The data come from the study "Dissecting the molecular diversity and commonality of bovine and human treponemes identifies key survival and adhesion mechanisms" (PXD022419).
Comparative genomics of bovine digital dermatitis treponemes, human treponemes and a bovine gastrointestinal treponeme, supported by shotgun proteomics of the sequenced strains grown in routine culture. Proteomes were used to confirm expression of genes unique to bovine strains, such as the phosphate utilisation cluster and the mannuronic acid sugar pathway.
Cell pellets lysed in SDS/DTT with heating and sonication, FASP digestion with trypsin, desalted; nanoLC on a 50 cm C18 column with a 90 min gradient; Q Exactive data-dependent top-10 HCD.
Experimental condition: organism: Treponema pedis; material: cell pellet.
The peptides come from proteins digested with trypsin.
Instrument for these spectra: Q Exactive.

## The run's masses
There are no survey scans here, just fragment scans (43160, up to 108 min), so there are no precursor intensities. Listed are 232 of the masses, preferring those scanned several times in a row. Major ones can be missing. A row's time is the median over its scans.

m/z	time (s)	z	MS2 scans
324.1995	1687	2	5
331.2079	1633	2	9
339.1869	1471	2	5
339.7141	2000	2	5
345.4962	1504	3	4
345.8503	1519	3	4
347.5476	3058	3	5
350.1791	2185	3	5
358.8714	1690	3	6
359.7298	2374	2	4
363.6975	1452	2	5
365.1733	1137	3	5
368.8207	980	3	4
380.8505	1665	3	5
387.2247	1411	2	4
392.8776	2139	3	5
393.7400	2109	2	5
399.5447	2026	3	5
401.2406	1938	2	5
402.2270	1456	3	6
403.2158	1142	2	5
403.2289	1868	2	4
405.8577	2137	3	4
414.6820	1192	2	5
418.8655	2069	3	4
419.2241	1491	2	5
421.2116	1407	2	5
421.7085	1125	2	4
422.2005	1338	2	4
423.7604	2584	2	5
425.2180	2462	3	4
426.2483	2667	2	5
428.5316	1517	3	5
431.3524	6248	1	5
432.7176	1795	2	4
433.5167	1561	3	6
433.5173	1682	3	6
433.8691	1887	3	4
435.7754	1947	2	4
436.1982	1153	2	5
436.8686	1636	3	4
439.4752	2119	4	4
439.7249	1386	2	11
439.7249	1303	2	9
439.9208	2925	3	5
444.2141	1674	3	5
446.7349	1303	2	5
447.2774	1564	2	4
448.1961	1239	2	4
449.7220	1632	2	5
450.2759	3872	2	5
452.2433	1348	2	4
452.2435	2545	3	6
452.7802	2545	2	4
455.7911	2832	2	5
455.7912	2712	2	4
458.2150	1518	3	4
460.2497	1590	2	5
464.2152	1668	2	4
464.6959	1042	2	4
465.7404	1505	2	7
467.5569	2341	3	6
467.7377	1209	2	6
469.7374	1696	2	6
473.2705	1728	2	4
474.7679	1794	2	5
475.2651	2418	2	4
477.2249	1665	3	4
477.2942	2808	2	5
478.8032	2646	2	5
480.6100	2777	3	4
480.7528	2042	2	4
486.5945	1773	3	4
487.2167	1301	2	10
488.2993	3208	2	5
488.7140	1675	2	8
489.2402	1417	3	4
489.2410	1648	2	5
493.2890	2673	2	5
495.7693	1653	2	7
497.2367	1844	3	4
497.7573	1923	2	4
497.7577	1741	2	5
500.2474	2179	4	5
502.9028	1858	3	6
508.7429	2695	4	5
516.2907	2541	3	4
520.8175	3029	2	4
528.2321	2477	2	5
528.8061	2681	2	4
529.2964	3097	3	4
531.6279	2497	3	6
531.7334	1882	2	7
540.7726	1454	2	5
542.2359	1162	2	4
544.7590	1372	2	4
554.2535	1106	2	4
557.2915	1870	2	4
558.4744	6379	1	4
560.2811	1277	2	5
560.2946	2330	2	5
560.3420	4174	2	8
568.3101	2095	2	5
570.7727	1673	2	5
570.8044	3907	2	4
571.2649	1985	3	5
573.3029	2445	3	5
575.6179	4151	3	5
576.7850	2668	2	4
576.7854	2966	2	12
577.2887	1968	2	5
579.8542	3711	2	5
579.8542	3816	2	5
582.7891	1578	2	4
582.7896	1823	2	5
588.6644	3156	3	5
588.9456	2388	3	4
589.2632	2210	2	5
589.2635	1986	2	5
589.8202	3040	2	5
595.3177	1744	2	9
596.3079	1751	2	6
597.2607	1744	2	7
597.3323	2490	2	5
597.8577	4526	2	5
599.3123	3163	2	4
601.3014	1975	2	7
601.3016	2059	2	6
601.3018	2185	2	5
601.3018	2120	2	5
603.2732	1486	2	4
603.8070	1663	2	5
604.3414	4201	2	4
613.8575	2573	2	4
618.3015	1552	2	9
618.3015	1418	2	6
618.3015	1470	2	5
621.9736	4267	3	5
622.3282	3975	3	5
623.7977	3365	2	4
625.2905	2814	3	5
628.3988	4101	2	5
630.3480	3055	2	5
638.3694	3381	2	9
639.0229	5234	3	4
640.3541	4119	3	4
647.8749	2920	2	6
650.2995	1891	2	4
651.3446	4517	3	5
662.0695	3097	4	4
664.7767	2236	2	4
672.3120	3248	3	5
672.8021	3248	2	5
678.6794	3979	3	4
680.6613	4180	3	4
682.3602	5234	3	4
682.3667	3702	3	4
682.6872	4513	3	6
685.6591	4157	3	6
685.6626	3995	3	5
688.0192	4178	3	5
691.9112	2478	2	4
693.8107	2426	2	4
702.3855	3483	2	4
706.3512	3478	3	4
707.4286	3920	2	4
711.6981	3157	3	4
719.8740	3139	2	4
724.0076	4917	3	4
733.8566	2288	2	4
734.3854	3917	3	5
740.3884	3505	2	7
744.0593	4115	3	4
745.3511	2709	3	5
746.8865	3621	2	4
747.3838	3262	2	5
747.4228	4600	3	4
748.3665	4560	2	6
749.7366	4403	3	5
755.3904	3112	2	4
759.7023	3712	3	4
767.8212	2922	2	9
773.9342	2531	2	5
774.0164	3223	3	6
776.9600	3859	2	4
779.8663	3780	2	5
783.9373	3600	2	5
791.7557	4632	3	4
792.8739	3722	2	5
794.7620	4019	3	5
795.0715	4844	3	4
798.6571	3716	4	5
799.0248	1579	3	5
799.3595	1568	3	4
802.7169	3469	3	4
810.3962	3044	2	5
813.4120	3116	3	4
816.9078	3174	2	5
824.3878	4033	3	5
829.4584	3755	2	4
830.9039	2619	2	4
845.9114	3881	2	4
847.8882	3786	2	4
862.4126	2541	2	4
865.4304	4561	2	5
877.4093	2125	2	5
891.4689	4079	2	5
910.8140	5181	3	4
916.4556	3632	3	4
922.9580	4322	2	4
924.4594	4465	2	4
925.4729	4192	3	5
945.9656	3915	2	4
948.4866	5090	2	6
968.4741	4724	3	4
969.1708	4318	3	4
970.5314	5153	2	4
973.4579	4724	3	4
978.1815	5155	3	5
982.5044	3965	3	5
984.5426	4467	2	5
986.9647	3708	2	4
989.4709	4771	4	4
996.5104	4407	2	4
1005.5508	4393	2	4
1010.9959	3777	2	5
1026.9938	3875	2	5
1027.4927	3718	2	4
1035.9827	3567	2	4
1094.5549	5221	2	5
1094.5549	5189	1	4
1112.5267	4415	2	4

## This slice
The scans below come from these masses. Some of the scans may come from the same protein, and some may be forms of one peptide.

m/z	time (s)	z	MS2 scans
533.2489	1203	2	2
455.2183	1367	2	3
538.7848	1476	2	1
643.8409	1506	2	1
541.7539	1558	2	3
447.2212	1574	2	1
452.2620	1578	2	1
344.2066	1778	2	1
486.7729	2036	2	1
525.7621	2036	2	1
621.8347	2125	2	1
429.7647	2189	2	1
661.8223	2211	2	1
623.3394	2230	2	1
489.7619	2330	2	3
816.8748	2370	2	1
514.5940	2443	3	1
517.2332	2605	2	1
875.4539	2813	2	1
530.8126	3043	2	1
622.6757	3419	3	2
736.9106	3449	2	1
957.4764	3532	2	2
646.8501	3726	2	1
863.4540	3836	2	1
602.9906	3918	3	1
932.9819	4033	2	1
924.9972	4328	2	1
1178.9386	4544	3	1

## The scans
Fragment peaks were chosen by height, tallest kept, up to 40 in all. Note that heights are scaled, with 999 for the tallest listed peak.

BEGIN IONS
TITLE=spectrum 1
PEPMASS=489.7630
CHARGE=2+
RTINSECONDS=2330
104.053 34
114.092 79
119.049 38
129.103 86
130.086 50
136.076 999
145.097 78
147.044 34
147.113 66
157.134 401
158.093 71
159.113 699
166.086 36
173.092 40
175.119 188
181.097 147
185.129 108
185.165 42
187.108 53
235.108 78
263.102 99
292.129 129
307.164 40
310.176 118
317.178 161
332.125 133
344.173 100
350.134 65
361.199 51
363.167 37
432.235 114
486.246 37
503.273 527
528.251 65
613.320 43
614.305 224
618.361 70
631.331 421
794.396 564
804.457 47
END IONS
Interpreted peaks: 175.119 = y1 | 361.199 = y2 | 432.235 = y3 | 503.273 = y4 | 631.331 = y5 | 794.396 = y6 | 185.129 = b2 | 158.093 = y1-NH3 | 344.173 = y2-NH3 | 486.246 = y4-NH3 | 614.305 = y5-NH3 | 157.134 = a2 | 292.129 = int YQ | 363.167 = int YQA | 136.076 = imm(Y)
Peptide candidates:
1. ALYQAAWR | 0.99
From: Rpn family recombination-promoting nuclease/putative transposase (TPE_1400, S5ZUM9, Treponema pedis)

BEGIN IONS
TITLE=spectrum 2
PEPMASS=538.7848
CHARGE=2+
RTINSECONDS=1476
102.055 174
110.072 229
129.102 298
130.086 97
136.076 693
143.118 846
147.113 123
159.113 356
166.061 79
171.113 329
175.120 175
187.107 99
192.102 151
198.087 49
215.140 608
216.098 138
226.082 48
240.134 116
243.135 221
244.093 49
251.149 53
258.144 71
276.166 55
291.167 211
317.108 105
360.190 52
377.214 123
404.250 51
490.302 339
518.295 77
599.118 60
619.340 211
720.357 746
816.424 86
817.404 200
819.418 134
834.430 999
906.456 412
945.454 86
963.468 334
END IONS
Interpreted peaks: 175.120 = y1 | 276.166 = y2 | 377.214 = y3 | 490.302 = y4 | 619.340 = y5 | 834.430 = y7 | 963.468 = y8 | 243.135 = b2 | 360.190 = y3-NH3 | 816.424 = y7-H2O | 817.404 = y7-NH3 | 945.454 = y8-H2O | 215.140 = a2 | 102.055 = imm(E)
Peptide candidates:
1. LENTELTTR | 0.99
From: Rpn family recombination-promoting nuclease/putative transposase (TPE_1400, S5ZUM9, Treponema pedis)

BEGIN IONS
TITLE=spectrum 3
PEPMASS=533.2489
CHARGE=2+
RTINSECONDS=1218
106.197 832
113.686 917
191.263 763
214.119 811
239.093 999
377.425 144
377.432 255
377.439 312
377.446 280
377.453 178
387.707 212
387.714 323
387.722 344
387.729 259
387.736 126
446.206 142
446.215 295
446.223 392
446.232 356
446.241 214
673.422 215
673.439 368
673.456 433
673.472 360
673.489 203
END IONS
Interpreted peaks: 446.223 = y4
Peptide candidates:
1. M(+15.99)KNETSPDK | 0.40
From: Helix-turn-helix domain-containing protein (SAMN04487977_102337, A0A1H9CWH3, Treponema bryantii), if the peptide is right

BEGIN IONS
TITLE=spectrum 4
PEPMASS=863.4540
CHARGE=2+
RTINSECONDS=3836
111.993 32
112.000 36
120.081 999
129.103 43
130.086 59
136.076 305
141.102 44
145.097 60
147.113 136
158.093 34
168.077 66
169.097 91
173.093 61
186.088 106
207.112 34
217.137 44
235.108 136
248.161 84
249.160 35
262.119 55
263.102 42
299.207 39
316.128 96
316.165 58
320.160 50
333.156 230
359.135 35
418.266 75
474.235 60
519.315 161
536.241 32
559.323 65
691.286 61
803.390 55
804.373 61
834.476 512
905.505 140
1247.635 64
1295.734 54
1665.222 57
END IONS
Interpreted peaks: 147.113 = y1 | 248.161 = y2 | 418.266 = y4 | 519.315 = y5 | 834.476 = y8 | 905.505 = y9 | 186.088 = b2 | 333.156 = b3 | 129.103 = y1-H2O | 130.086 = y1-NH3 | 168.077 = b2-H2O | 316.128 = b3-NH3 | 691.286 = b6-NH3 | 803.390 = b7-H2O | 804.373 = b7-NH3 | 158.093 = a2 | 141.102 = int AP-CO | 169.097 = int AP | 262.119 = int FN | 316.165 = int PAF | 320.160 = int AFT | 474.235 = int PAFTG | 120.081 = imm(F)
Peptide candidates:
1. QGFFNNLAPAFTGITK | 0.99
From: ATPase AAA (TPE_1947, S6A4G5, Treponema pedis)

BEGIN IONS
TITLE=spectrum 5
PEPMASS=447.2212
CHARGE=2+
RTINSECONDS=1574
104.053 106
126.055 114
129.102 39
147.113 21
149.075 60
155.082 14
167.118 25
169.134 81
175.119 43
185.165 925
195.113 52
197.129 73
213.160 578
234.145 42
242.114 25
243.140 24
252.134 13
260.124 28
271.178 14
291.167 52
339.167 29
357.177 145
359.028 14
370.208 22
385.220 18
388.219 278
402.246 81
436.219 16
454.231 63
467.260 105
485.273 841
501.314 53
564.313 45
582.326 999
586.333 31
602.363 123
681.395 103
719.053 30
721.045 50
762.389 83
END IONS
Interpreted peaks: 175.119 = y1 | 402.246 = y4 | 501.314 = y5 | 602.363 = y6 | 762.389 = y7 | 271.178 = y2-NH3 | 385.220 = y4-NH3 | 104.053 = imm(M)
Peptide candidates:
1. MC(+57.02)TVGGIR | 0.90
From: Uncharacterized protein (TPE_0926, S5ZLG8, Treponema pedis)
Further peaks fit a co-eluting peptide: VIVPPPGSK, 2+, precursor 447.28. Ions: 147.113 = y1 | 213.160 = b2 | 234.145 = y2 | 291.167 = y3 | 388.219 = y4 | 485.273 = y5 | 582.326 = y6 | 681.395 = y7

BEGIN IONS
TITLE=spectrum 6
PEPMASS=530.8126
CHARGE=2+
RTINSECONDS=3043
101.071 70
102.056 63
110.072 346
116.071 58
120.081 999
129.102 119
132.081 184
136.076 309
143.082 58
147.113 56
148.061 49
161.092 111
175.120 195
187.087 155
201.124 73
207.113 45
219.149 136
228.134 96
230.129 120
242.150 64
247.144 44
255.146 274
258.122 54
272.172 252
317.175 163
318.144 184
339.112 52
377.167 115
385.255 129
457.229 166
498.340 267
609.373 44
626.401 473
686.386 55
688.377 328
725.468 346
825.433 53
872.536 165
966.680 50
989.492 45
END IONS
Interpreted peaks: 175.120 = y1 | 272.172 = y2 | 385.255 = y3 | 498.340 = y4 | 626.401 = y5 | 725.468 = y6 | 872.536 = y7 | 255.146 = y2-NH3 | 609.373 = y5-NH3 | 318.144 = b3-H2O | 161.092 = a2 | 219.149 = int FV-CO | 228.134 = int VQ | 242.150 = int QL | 247.144 = int FV | 101.071 = imm(Q) | 120.081 = imm(F)
Peptide candidates:
1. TSFVQLIPR | 0.99
From: ABC transporter ATP-binding protein/permease (TPE_1435, S5ZUQ6, Treponema pedis)

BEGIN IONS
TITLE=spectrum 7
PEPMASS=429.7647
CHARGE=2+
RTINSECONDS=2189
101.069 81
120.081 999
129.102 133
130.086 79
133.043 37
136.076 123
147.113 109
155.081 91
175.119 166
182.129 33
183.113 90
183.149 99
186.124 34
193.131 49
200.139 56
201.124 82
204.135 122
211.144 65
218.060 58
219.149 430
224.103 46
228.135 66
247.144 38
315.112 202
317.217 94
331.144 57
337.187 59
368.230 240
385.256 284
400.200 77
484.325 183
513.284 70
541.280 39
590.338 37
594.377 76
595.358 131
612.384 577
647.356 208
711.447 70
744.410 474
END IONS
Interpreted peaks: 175.119 = y1 | 385.256 = y3 | 484.325 = y4 | 612.384 = y5 | 711.447 = y6 | 247.144 = b2 | 368.230 = y3-NH3 | 595.358 = y5-NH3 | 219.149 = a2 | 183.149 = int PI-CO | 200.139 = int VQ-CO | 211.144 = int PI | 228.135 = int VQ | 120.081 = imm(F)
Peptide candidates:
1. FVQVPIR | 0.99
From: UPF0340 protein TPE_2098 (TPE_2098, S5ZPP3, Treponema pedis)

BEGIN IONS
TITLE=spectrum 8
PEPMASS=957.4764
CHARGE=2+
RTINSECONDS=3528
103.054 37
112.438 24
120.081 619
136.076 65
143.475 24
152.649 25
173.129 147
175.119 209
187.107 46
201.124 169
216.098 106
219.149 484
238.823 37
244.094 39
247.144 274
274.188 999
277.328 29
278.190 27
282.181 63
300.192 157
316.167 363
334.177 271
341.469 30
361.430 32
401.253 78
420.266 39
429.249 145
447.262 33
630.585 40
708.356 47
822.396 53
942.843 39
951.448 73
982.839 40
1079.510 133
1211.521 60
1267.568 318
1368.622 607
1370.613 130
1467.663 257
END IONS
Interpreted peaks: 175.119 = y1 | 274.188 = y2 | 708.356 = y6 | 822.396 = y7 | 951.448 = y8 | 1079.510 = y9 | 1267.568 = y11 | 1368.622 = y12 | 1467.663 = y13 | 247.144 = b2 | 334.177 = b3 | 447.262 = b4 | 316.167 = b3-H2O | 429.249 = b4-H2O | 219.149 = a2 | 173.129 = int SL-CO | 187.107 = int VS | 201.124 = int SL | 216.098 = int NT | 244.094 = int EN | 282.181 = int VSL-H2O | 300.192 = int VSL | 120.081 = imm(F)
Peptide candidates:
1. FVSLVTGMQENTFADVR | 0.99
From: a variant or close relative of Rpn family recombination-promoting nuclease/putative transposase (TPE_1400, S5ZUM9, Treponema pedis)

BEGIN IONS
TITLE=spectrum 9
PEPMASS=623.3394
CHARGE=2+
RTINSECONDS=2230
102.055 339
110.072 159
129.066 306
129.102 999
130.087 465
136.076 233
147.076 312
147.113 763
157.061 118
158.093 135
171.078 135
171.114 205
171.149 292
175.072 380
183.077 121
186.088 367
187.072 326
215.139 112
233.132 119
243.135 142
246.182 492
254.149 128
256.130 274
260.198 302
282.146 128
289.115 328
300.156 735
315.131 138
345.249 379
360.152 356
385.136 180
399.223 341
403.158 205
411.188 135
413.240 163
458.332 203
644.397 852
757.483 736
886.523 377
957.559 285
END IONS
Interpreted peaks: 147.113 = y1 | 246.182 = y2 | 345.249 = y3 | 458.332 = y4 | 644.397 = y6 | 757.483 = y7 | 886.523 = y8 | 957.559 = y9 | 175.072 = b2 | 289.115 = b3 | 360.152 = b4 | 129.102 = y1-H2O | 130.087 = y1-NH3 | 157.061 = b2-H2O | 147.076 = a2 | 158.093 = int NA-CO | 171.114 = int IG | 186.088 = int NA | 187.072 = int GE | 215.139 = int EI-CO | 243.135 = int EI | 282.146 = int EIG-H2O | 300.156 = int EIG | 315.131 = int NAE | 399.223 = int GEIV | 413.240 = int IGEI | 102.055 = imm(E)
Peptide candidates:
1. SSNAEIGEIVVK | 0.99
From: UPF0340 protein TPE_2098 (TPE_2098, S5ZPP3, Treponema pedis)

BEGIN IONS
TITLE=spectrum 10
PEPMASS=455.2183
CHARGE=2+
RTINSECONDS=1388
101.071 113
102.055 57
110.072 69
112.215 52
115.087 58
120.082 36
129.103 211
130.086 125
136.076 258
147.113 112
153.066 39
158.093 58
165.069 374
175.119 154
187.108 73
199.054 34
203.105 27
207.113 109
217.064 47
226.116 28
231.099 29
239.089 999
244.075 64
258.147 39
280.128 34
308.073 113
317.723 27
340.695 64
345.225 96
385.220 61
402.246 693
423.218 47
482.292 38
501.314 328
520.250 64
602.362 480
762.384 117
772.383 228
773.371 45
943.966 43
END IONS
Against scan 5, the neutral mass is about 15.99 Da heavier. Shared peaks include scan 5's y1, y4, y5 and y6.
Interpreted peaks: 175.119 = y1 | 345.225 = y3 | 402.246 = y4 | 501.314 = y5 | 602.362 = y6 | 308.073 = b2 | 158.093 = y1-NH3 | 385.220 = y4-NH3 | 244.075 = b2-CH4SO | 423.218 = precursor-CH4SO++ | 258.147 = int TVG
Peptide candidates:
1. M(+15.99)C(+57.02)TVGGIR | 0.99
From: Uncharacterized protein (TPE_0926, S5ZLG8, Treponema pedis)

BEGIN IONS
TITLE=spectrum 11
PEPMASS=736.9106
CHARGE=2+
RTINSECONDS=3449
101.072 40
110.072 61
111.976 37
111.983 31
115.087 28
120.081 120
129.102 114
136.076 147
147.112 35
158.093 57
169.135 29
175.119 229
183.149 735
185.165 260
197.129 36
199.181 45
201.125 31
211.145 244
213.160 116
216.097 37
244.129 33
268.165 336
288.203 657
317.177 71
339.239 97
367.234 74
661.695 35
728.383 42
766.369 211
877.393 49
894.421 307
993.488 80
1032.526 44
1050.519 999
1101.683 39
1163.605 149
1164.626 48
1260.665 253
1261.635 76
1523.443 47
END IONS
Interpreted peaks: 175.119 = y1 | 288.203 = y2 | 766.369 = y6 | 894.421 = y7 | 993.488 = y8 | 1050.519 = y9 | 1163.605 = y10 | 1260.665 = y11 | 213.160 = b2 | 158.093 = y1-NH3 | 877.393 = y7-NH3 | 1032.526 = y9-H2O | 185.165 = a2 | 728.383 = precursor-NH3++ | 169.135 = int VP-CO | 183.149 = int PI-CO | 197.129 = int VP | 211.145 = int PI | 216.097 = int QS | 268.165 = int PIG | 367.234 = int VPIG | 101.072 = imm(Q) | 120.081 = imm(F)
Peptide candidates:
1. IVPIGVQSFEDLR | 0.99
From: ATPase AAA (TPE_1947, S6A4G5, Treponema pedis)

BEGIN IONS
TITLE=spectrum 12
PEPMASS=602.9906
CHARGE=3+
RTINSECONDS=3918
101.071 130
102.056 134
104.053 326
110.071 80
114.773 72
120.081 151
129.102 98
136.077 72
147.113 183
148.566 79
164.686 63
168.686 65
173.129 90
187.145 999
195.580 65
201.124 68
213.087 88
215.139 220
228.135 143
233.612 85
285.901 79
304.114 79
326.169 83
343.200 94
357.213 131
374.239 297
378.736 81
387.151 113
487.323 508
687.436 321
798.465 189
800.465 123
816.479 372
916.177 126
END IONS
Interpreted peaks: 147.113 = y1 | 374.239 = y3 | 487.323 = y4 | 687.436 = y6 | 816.479 = y7 | 215.139 = b2 | 343.200 = b3 | 129.102 = y1-H2O | 357.213 = y3-NH3 | 798.465 = y7-H2O | 326.169 = b3-NH3 | 187.145 = a2 | 173.129 = int TV-CO | 201.124 = int TV | 228.135 = int LN | 304.114 = int TSD | 101.071 = imm(Q) | 102.056 = imm(E) | 104.053 = imm(M)
Peptide candidates:
1. TIQTSDTMLETVLNLK | 0.90
From: Flagellar hook protein FlgE (flgE, Q56326, Treponema phagedenis)

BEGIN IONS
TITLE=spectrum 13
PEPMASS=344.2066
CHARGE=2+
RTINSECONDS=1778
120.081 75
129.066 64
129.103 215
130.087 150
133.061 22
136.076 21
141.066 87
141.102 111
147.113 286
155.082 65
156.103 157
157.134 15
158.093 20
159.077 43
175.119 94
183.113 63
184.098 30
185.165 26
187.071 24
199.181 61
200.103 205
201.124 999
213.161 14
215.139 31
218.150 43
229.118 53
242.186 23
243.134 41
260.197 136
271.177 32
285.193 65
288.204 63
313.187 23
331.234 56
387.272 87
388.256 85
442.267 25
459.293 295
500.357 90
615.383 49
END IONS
Interpreted peaks: 147.113 = y1 | 260.197 = y2 | 331.234 = y3 | 388.256 = y4 | 459.293 = y5 | 229.118 = b2 | 129.103 = y1-H2O | 130.087 = y1-NH3 | 242.186 = y2-H2O | 442.267 = y5-NH3 | 201.124 = a2 | 129.066 = int AG | 200.103 = int AGA | 313.187 = int IAGA
Peptide candidates:
1. DIAGALK | 0.90
From: Uncharacterized protein (TPE_0926, S5ZLG8, Treponema pedis)

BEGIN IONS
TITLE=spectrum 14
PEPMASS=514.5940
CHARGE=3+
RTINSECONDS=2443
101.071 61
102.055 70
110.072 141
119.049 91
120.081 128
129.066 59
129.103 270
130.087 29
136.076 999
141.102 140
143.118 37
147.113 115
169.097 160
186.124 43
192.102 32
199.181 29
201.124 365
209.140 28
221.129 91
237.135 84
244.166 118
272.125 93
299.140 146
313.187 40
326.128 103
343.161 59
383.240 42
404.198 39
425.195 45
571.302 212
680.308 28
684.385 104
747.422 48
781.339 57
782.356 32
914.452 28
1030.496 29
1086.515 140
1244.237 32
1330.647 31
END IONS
Interpreted peaks: 147.113 = y1 | 383.240 = y3 | 571.302 = y5 | 684.385 = y6 | 1086.515 = y10 | 129.066 = b2 | 343.161 = b4 | 129.103 = y1-H2O | 130.087 = y1-NH3 | 101.071 = a2 | 272.125 = int GVD | 326.128 = int GMH | 425.195 = int GMHV | 102.055 = imm(E) | 110.072 = imm(H)
Peptide candidates:
1. AGVDIGDTEIGMHVK | 0.99
From: UPF0340 protein TPE_2098 (TPE_2098, S5ZPP3, Treponema pedis)

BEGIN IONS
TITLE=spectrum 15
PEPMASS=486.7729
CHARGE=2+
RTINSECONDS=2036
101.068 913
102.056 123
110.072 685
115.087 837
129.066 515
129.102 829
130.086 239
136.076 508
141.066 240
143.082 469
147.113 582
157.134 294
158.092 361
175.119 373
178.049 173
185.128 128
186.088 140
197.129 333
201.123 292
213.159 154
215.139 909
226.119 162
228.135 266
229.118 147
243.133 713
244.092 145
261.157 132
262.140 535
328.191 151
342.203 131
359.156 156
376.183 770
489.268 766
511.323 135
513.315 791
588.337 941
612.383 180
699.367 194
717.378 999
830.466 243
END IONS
Interpreted peaks: 147.113 = y1 | 262.140 = y2 | 376.183 = y3 | 489.268 = y4 | 588.337 = y5 | 717.378 = y6 | 830.466 = y7 | 143.082 = b2 | 129.102 = y1-H2O | 130.086 = y1-NH3 | 359.156 = y3-NH3 | 699.367 = y6-H2O | 115.087 = a2 | 157.134 = int AL-CO | 185.128 = int AL | 201.123 = int EV-CO | 213.159 = int VL | 215.139 = int LE-CO | 228.135 = int LN | 229.118 = int EV | 243.133 = int LE | 342.203 = int LEV | 102.056 = imm(E)
Peptide candidates:
1. AALEVLNDK | 0.99
From: UPF0340 protein TPE_2098 (TPE_2098, S5ZPP3, Treponema pedis)

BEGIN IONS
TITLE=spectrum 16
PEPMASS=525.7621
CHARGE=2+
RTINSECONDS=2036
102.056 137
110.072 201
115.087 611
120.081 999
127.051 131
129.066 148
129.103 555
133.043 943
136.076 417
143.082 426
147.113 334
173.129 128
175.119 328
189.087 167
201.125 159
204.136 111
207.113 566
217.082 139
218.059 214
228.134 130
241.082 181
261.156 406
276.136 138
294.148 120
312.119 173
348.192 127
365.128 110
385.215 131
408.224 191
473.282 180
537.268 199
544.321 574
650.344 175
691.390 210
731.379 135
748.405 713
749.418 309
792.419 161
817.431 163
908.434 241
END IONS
Interpreted peaks: 175.119 = y1 | 473.282 = y4 | 544.321 = y5 | 691.390 = y6 | 748.405 = y7 | 908.434 = y8 | 143.082 = b2 | 731.379 = y7-NH3 | 115.087 = a2 | 276.136 = int GFA | 365.128 = int C(+57.02)GF | 120.081 = imm(F) | 133.043 = imm(C(cam))
Peptide candidates:
1. AAC(+57.02)GFAANLR | 0.99
From: ABC transporter ATP-binding protein/permease (TPE_1435, S5ZUQ6, Treponema pedis)

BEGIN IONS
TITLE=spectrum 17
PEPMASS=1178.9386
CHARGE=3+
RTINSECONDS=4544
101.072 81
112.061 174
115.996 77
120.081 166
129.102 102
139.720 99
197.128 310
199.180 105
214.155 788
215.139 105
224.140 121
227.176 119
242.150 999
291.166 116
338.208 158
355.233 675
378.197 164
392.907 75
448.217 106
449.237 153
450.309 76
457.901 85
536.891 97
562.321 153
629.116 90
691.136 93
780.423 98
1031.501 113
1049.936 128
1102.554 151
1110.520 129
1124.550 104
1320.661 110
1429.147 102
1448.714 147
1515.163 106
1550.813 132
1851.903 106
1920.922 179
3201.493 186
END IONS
Interpreted peaks: 291.166 = y3 | 378.197 = y4 | 449.237 = y5 | 562.321 = y6 | 780.423 = y8 | 1102.554 = y11 | 1320.661 = y13 | 1448.714 = y15 | 242.150 = b2 | 355.233 = b3 | 129.102 = y1-H2O | 224.140 = b2-H2O | 338.208 = b3-NH3 | 450.309 = b4-H2O | 1124.550 = b11-H2O | 101.072 = a1 | 214.155 = a2 | 197.128 = int LT-H2O | 199.180 = int LI-CO | 215.139 = int LT | 227.176 = int LI | 120.081 = imm(F)
Peptide candidates:
1. QLILTGEGNTDSAITVAGLMTGAAFAHNFALASSGK | 0.90
From: Uncharacterized protein (TPE_0926, S5ZLG8, Treponema pedis)

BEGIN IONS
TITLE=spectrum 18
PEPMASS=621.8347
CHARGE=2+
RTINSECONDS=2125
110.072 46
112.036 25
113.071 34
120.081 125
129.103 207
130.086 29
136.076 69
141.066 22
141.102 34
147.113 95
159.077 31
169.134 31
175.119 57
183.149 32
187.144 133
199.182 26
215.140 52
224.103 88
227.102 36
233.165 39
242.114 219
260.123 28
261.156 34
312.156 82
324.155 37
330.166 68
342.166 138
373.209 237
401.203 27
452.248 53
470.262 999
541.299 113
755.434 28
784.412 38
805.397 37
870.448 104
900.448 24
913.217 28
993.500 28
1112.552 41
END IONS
Interpreted peaks: 147.113 = y1 | 470.262 = y4 | 541.299 = y5 | 755.434 = y7 | 159.077 = b2 | 260.123 = b3 | 373.209 = b4 | 870.448 = b9 | 129.103 = y1-H2O | 130.086 = y1-NH3 | 452.248 = y4-H2O | 141.066 = b2-H2O | 242.114 = b3-H2O | 187.144 = int TL-CO | 215.140 = int TL | 227.102 = int PE | 312.156 = int TLD-H2O | 324.155 = int PPE | 330.166 = int TLD | 401.203 = int DTLA
Peptide candidates:
1. ASTLDTLAPPEK | 0.99
From: Rpn family recombination-promoting nuclease/putative transposase (TPE_1400, S5ZUM9, Treponema pedis)

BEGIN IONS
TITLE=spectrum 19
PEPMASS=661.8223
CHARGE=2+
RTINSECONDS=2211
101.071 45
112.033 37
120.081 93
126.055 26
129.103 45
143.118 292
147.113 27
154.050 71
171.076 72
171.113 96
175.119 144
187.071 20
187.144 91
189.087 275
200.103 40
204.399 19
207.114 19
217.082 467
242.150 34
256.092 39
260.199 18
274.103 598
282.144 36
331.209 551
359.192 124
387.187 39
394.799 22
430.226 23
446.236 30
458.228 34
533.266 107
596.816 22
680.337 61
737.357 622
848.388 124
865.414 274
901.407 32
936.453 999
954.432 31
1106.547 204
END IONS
Interpreted peaks: 175.119 = y1 | 331.209 = y3 | 446.236 = y4 | 533.266 = y5 | 680.337 = y6 | 737.357 = y7 | 865.414 = y8 | 936.453 = y9 | 217.082 = b2 | 274.103 = b3 | 387.187 = b4 | 458.228 = b5 | 848.388 = y8-NH3 | 256.092 = b3-H2O | 189.087 = a2 | 359.192 = a4 | 143.118 = int GI-CO | 171.113 = int GI | 187.071 = int EG | 200.103 = int AQ | 242.150 = int GIA | 101.071 = imm(Q) | 120.081 = imm(F)
Peptide candidates:
1. SEGIAQGFSDGVR | 0.99
From: Rpn family recombination-promoting nuclease/putative transposase (TPE_1400, S5ZUM9, Treponema pedis)

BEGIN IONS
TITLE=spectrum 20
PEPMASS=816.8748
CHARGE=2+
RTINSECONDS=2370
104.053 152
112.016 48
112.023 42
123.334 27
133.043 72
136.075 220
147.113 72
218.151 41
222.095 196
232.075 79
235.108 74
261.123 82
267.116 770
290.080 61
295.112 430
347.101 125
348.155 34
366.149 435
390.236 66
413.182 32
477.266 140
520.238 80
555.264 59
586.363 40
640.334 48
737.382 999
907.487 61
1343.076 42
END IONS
Interpreted peaks: 147.113 = y1 | 218.151 = y2 | 390.236 = y4 | 477.266 = y5 | 640.334 = y6 | 737.382 = y7 | 907.487 = y9 | 295.112 = b2 | 366.149 = b3 | 267.116 = a2 | 232.075 = int AC(+57.02) | 235.108 = int YA | 261.123 = int PY | 290.080 = int C(+57.02)E | 347.101 = int C(+57.02)EG | 348.155 = int PYS | 520.238 = int PYSTA | 104.053 = imm(M) | 133.043 = imm(C(cam)) | 136.075 = imm(Y)
Peptide candidates:
1. MYAAC(+57.02)EGIPYSTAAK | 0.99
From: ATPase AAA (TPE_1947, S6A4G5, Treponema pedis)

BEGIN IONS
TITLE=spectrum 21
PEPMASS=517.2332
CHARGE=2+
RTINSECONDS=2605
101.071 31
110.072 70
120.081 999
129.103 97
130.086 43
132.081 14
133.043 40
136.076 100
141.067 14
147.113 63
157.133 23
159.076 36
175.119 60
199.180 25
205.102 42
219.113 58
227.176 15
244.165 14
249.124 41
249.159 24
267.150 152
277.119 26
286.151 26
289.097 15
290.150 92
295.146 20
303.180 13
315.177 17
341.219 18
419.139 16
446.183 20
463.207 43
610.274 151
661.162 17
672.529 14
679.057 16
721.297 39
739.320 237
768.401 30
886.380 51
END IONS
Interpreted peaks: 175.119 = y1 | 303.180 = y2 | 463.207 = y3 | 610.274 = y4 | 739.320 = y5 | 886.380 = y6 | 295.146 = b2 | 286.151 = y2-NH3 | 446.183 = y3-NH3 | 721.297 = y5-H2O | 267.150 = a2 | 249.124 = int FE-CO | 277.119 = int FE | 289.097 = int C(+57.02)Q | 101.071 = imm(Q) | 120.081 = imm(F) | 133.043 = imm(C(cam))
Peptide candidates:
1. FFEFC(+57.02)QR | 0.99
From: Uncharacterized protein (TPE_2179, S6A1G4, Treponema pedis)

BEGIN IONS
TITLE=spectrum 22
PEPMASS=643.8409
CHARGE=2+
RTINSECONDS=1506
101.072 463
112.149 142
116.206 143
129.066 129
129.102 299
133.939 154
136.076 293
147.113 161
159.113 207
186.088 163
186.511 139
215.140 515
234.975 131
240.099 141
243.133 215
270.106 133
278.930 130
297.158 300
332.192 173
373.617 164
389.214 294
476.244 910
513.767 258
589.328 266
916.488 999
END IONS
Interpreted peaks: 147.113 = y1 | 332.192 = y3 | 389.214 = y4 | 476.244 = y5 | 589.328 = y6 | 916.488 = y10 | 243.133 = b2 | 129.102 = y1-H2O | 513.767 = y11-H2O++ | 215.140 = a2 | 186.088 = int QG | 101.072 = imm(Q)
Peptide candidates:
1. IEQGGVNISGGQK | 0.99
From: ABC transporter ATP-binding protein/permease (TPE_1435, S5ZUQ6, Treponema pedis)

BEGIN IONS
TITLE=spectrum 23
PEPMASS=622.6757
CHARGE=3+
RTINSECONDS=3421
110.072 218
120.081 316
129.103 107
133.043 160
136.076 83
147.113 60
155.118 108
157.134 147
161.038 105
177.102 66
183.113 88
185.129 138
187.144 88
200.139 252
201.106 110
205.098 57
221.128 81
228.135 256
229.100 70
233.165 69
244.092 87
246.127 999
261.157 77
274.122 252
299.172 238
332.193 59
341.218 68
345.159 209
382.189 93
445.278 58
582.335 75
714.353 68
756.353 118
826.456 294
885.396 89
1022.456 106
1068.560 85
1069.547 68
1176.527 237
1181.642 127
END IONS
Interpreted peaks: 147.113 = y1 | 261.157 = y2 | 332.193 = y3 | 445.278 = y4 | 582.335 = y5 | 826.456 = y7 | 1068.560 = y9 | 1181.642 = y10 | 274.122 = b2 | 345.159 = b3 | 129.103 = y1-H2O | 133.043 = a1 | 246.127 = a2 | 157.134 = int IA-CO | 185.129 = int IA | 200.139 = int IN-CO | 228.135 = int IN | 299.172 = int AIN | 341.218 = int INI | 382.189 = int PFH | 110.072 = imm(H) | 120.081 = imm(F)
Peptide candidates:
1. C(+57.02)IAINILNQPFHLANK | 0.99
From: Rpn family recombination-promoting nuclease/putative transposase (TPE_1400, S5ZUM9, Treponema pedis)
Further peaks fit a co-eluting peptide: ITFLDTPGHEAFTMMR, 3+, precursor 622.97. Ions: 756.353 = y6 | 885.396 = y7 | 1022.456 = y8 | 1176.527 = y10

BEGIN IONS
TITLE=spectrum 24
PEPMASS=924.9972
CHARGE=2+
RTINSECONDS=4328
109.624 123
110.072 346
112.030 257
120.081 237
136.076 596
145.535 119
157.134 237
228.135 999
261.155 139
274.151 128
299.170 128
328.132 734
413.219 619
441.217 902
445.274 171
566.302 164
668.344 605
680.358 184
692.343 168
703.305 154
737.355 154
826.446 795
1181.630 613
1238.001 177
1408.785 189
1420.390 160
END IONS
Interpreted peaks: 261.155 = y2 | 445.274 = y4 | 826.446 = y7 | 1181.630 = y10 | 1408.785 = y12 | 328.132 = b3 | 441.217 = b4 | 668.344 = b6 | 413.219 = a4 | 228.135 = int IN | 299.170 = int AIN | 110.072 = imm(H) | 120.081 = imm(F)
Peptide candidates:
1. C(+39.99)IAINILNQPFHLANK | 0.40
From: Rpn family recombination-promoting nuclease/putative transposase (TPE_1400, S5ZUM9, Treponema pedis), if the peptide is right

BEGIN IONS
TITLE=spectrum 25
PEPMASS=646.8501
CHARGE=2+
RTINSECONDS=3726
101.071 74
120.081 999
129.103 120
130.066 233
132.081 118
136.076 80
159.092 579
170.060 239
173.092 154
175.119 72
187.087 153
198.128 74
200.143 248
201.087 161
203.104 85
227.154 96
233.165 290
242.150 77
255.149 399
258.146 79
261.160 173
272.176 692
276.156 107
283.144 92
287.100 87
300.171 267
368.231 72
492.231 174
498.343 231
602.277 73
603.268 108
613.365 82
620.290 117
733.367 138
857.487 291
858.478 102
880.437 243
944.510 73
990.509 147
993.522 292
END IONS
Interpreted peaks: 276.156 = y2 | 492.231 = y4 | 620.290 = y5 | 733.367 = y6 | 880.437 = y7 | 993.522 = y8 | 300.171 = b2 | 129.103 = y1-H2O | 258.146 = y2-H2O | 602.277 = y5-H2O | 603.268 = y5-NH3 | 272.176 = a2 | 233.165 = int LF-CO | 242.150 = int IQ | 261.160 = int LF | 101.071 = imm(Q) | 120.081 = imm(F) | 159.092 = imm(W)
Peptide candidates:
1. WLLFIQTDEK | 0.99
From: Rpn family recombination-promoting nuclease/putative transposase (TPE_1400, S5ZUM9, Treponema pedis)

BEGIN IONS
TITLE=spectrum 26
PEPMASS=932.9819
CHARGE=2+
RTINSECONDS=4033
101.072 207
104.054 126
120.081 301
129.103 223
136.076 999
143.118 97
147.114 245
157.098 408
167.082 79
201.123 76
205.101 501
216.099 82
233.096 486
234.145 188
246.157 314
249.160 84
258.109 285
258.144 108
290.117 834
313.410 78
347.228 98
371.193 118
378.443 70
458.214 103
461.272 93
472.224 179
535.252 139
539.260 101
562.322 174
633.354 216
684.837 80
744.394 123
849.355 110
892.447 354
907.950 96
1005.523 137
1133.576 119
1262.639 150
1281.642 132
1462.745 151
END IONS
Interpreted peaks: 147.114 = y1 | 234.145 = y2 | 347.228 = y3 | 461.272 = y4 | 562.322 = y5 | 633.354 = y6 | 892.447 = y8 | 1005.523 = y9 | 1133.576 = y10 | 1262.639 = y11 | 1462.745 = y13 | 233.096 = b2 | 290.117 = b3 | 129.103 = y1-H2O | 744.394 = y7-NH3 | 472.224 = b5-H2O | 205.101 = a2 | 201.123 = int LS | 216.099 = int TN | 258.109 = int EQ | 258.144 = int GLS | 371.193 = int IEQ | 101.072 = imm(Q) | 104.054 = imm(M)
Peptide candidates:
1. TMGLSIEQIMQATNLSK | 0.99
From: Rpn family recombination-promoting nuclease/putative transposase (TPE_1400, S5ZUM9, Treponema pedis)

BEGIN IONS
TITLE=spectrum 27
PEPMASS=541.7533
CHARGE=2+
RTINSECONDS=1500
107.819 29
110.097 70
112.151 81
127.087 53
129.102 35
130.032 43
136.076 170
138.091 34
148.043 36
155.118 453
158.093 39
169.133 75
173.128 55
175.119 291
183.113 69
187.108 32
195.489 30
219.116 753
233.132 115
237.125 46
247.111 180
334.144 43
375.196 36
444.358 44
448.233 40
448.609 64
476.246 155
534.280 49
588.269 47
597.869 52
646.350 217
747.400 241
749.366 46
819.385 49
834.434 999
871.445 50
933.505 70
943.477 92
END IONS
Interpreted peaks: 175.119 = y1 | 749.366 = y6 | 187.108 = b2 | 334.144 = b3 | 158.093 = y1-NH3
Peptide candidates:
1. VSM(+15.99)INESMR | 0.30
From: Rpn family recombination-promoting nuclease/putative transposase (TPE_1400, S5ZUM9, Treponema pedis), if the peptide is right
Further peaks fit a co-eluting peptide: M(+15.99)VSTGITAER, 2+, precursor 540.77. Ions: 247.111 = b2 | 375.196 = y3 | 476.246 = y4 | 646.350 = y6 | 747.400 = y7 | 834.434 = y8 | 933.505 = y9

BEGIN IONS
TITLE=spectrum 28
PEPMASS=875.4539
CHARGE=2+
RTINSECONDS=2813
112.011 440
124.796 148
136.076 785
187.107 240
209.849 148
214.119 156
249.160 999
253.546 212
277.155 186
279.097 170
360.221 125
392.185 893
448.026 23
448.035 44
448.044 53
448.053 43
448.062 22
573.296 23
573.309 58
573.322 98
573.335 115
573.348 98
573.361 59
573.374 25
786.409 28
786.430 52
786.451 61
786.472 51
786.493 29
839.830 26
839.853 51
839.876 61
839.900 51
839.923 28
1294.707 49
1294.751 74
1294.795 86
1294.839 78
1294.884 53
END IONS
Interpreted peaks: 360.221 = y3 | 573.335 = y6 | 786.451 = y8 | 277.155 = b2 | 392.185 = b3 | 249.160 = a2 | 214.119 = int VN | 279.097 = int YD | 136.076 = imm(Y)
Peptide candidates:
1. LYDVTSGEVNVGGVNVK | 0.50
From: ABC transporter ATP-binding protein/permease (TPE_1435, S5ZUQ6, Treponema pedis), if the peptide is right

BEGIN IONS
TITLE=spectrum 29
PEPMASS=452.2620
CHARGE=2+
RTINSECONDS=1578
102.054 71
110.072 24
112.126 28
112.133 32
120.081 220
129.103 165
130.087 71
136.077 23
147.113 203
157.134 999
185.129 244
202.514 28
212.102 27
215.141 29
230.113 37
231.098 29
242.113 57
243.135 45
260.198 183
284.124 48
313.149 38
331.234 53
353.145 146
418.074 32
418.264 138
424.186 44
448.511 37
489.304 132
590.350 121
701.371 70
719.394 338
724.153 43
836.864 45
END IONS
Interpreted peaks: 147.113 = y1 | 260.198 = y2 | 331.234 = y3 | 418.264 = y4 | 489.304 = y5 | 590.350 = y6 | 719.394 = y7 | 185.129 = b2 | 129.103 = y1-H2O | 130.087 = y1-NH3 | 157.134 = a2 | 212.102 = int ASA-H2O | 215.141 = int LE-CO | 230.113 = int ASA | 231.098 = int ET | 243.135 = int LE | 102.054 = imm(E)
Peptide candidates:
1. ALETASALK | 0.99
From: Rpn family recombination-promoting nuclease/putative transposase (TPE_1400, S5ZUM9, Treponema pedis)

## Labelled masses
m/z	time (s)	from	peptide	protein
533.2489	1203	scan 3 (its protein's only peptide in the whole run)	M(+15.99)KNETSPDK (only a guess)	Helix-turn-helix domain-containing protein (A0A1H9CWH3), if the peptide is right (rests on one peptide)
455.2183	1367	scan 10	M(+15.99)C(+57.02)TVGGIR	Uncharacterized protein (S5ZLG8)
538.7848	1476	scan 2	LENTELTTR	Rpn family recombination-promoting nuclease/putative transposase (S5ZUM9)
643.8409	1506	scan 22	IEQGGVNISGGQK	ABC transporter ATP-binding protein/permease (S5ZUQ6)
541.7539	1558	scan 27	VSM(+15.99)INESMR (only a guess)	Rpn family recombination-promoting nuclease/putative transposase (S5ZUM9), if the peptide is right
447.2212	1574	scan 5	MC(+57.02)TVGGIR	Uncharacterized protein (S5ZLG8)
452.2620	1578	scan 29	ALETASALK	Rpn family recombination-promoting nuclease/putative transposase (S5ZUM9)
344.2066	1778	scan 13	DIAGALK	Uncharacterized protein (S5ZLG8)
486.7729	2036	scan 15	AALEVLNDK	UPF0340 protein TPE_2098 (S5ZPP3)
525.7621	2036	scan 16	AAC(+57.02)GFAANLR	ABC transporter ATP-binding protein/permease (S5ZUQ6)
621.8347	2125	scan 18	ASTLDTLAPPEK	Rpn family recombination-promoting nuclease/putative transposase (S5ZUM9)
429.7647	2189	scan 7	FVQVPIR	UPF0340 protein TPE_2098 (S5ZPP3)
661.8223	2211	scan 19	SEGIAQGFSDGVR	Rpn family recombination-promoting nuclease/putative transposase (S5ZUM9)
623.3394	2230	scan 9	SSNAEIGEIVVK	UPF0340 protein TPE_2098 (S5ZPP3)
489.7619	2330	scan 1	ALYQAAWR	Rpn family recombination-promoting nuclease/putative transposase (S5ZUM9)
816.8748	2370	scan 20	MYAAC(+57.02)EGIPYSTAAK	ATPase AAA (S6A4G5)
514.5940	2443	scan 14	AGVDIGDTEIGMHVK	UPF0340 protein TPE_2098 (S5ZPP3)
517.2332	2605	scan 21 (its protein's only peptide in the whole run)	FFEFC(+57.02)QR	Uncharacterized protein (S6A1G4) (rests on one peptide)
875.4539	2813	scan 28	LYDVTSGEVNVGGVNVK (uncertain)	ABC transporter ATP-binding protein/permease (S5ZUQ6), if the peptide is right
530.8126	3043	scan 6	TSFVQLIPR	ABC transporter ATP-binding protein/permease (S5ZUQ6)
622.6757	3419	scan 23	C(+57.02)IAINILNQPFHLANK	Rpn family recombination-promoting nuclease/putative transposase (S5ZUM9)
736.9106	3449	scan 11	IVPIGVQSFEDLR	ATPase AAA (S6A4G5)
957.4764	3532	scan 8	FVSLVTGMQENTFADVR	a variant or close relative of Rpn family recombination-promoting nuclease/putative transposase (S5ZUM9)
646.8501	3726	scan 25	WLLFIQTDEK	Rpn family recombination-promoting nuclease/putative transposase (S5ZUM9)
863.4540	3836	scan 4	QGFFNNLAPAFTGITK	ATPase AAA (S6A4G5)
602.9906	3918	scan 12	TIQTSDTMLETVLNLK	flgE
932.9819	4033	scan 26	TMGLSIEQIMQATNLSK	Rpn family recombination-promoting nuclease/putative transposase (S5ZUM9)
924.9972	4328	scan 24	C(+39.99)IAINILNQPFHLANK (only a guess)	Rpn family recombination-promoting nuclease/putative transposase (S5ZUM9), if the peptide is right
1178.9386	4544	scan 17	QLILTGEGNTDSAITVAGLMTGAAFAHNFALASSGK	Uncharacterized protein (S5ZLG8)

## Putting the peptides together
- Scans 1, 2, 8, 18, 19, 23, 25, 26 and 29: 9 peptides of Rpn family recombination-promoting nuclease/putative transposase (TPE_1400, S5ZUM9, Treponema pedis) or of its close relatives. Scans 24 and 27 may belong here too.
- Scans 4, 11 and 20: 3 peptides of ATPase AAA (TPE_1947, S6A4G5, Treponema pedis). These scans cover residues 6-18, 376-391 and 417-431 of its 538 residues.
- Scans 5, 10, 13 and 17: 3 peptides of Uncharacterized protein (TPE_0926, S5ZLG8, Treponema pedis). These scans cover residues 40-46, 209-216 and 285-320 of its 349 residues.
- Scans 6, 16 and 22: 3 peptides of ABC transporter ATP-binding protein/permease (TPE_1435, S5ZUQ6, Treponema pedis). These scans cover residues 81-90, 380-388 and 470-482 of its 579 residues. Scan 28 may belong here too.
- Scans 7, 9, 14 and 15: 4 peptides of UPF0340 protein TPE_2098 (TPE_2098, S5ZPP3, Treponema pedis). These scans cover residues 52-72 and 136-157 of its 188 residues.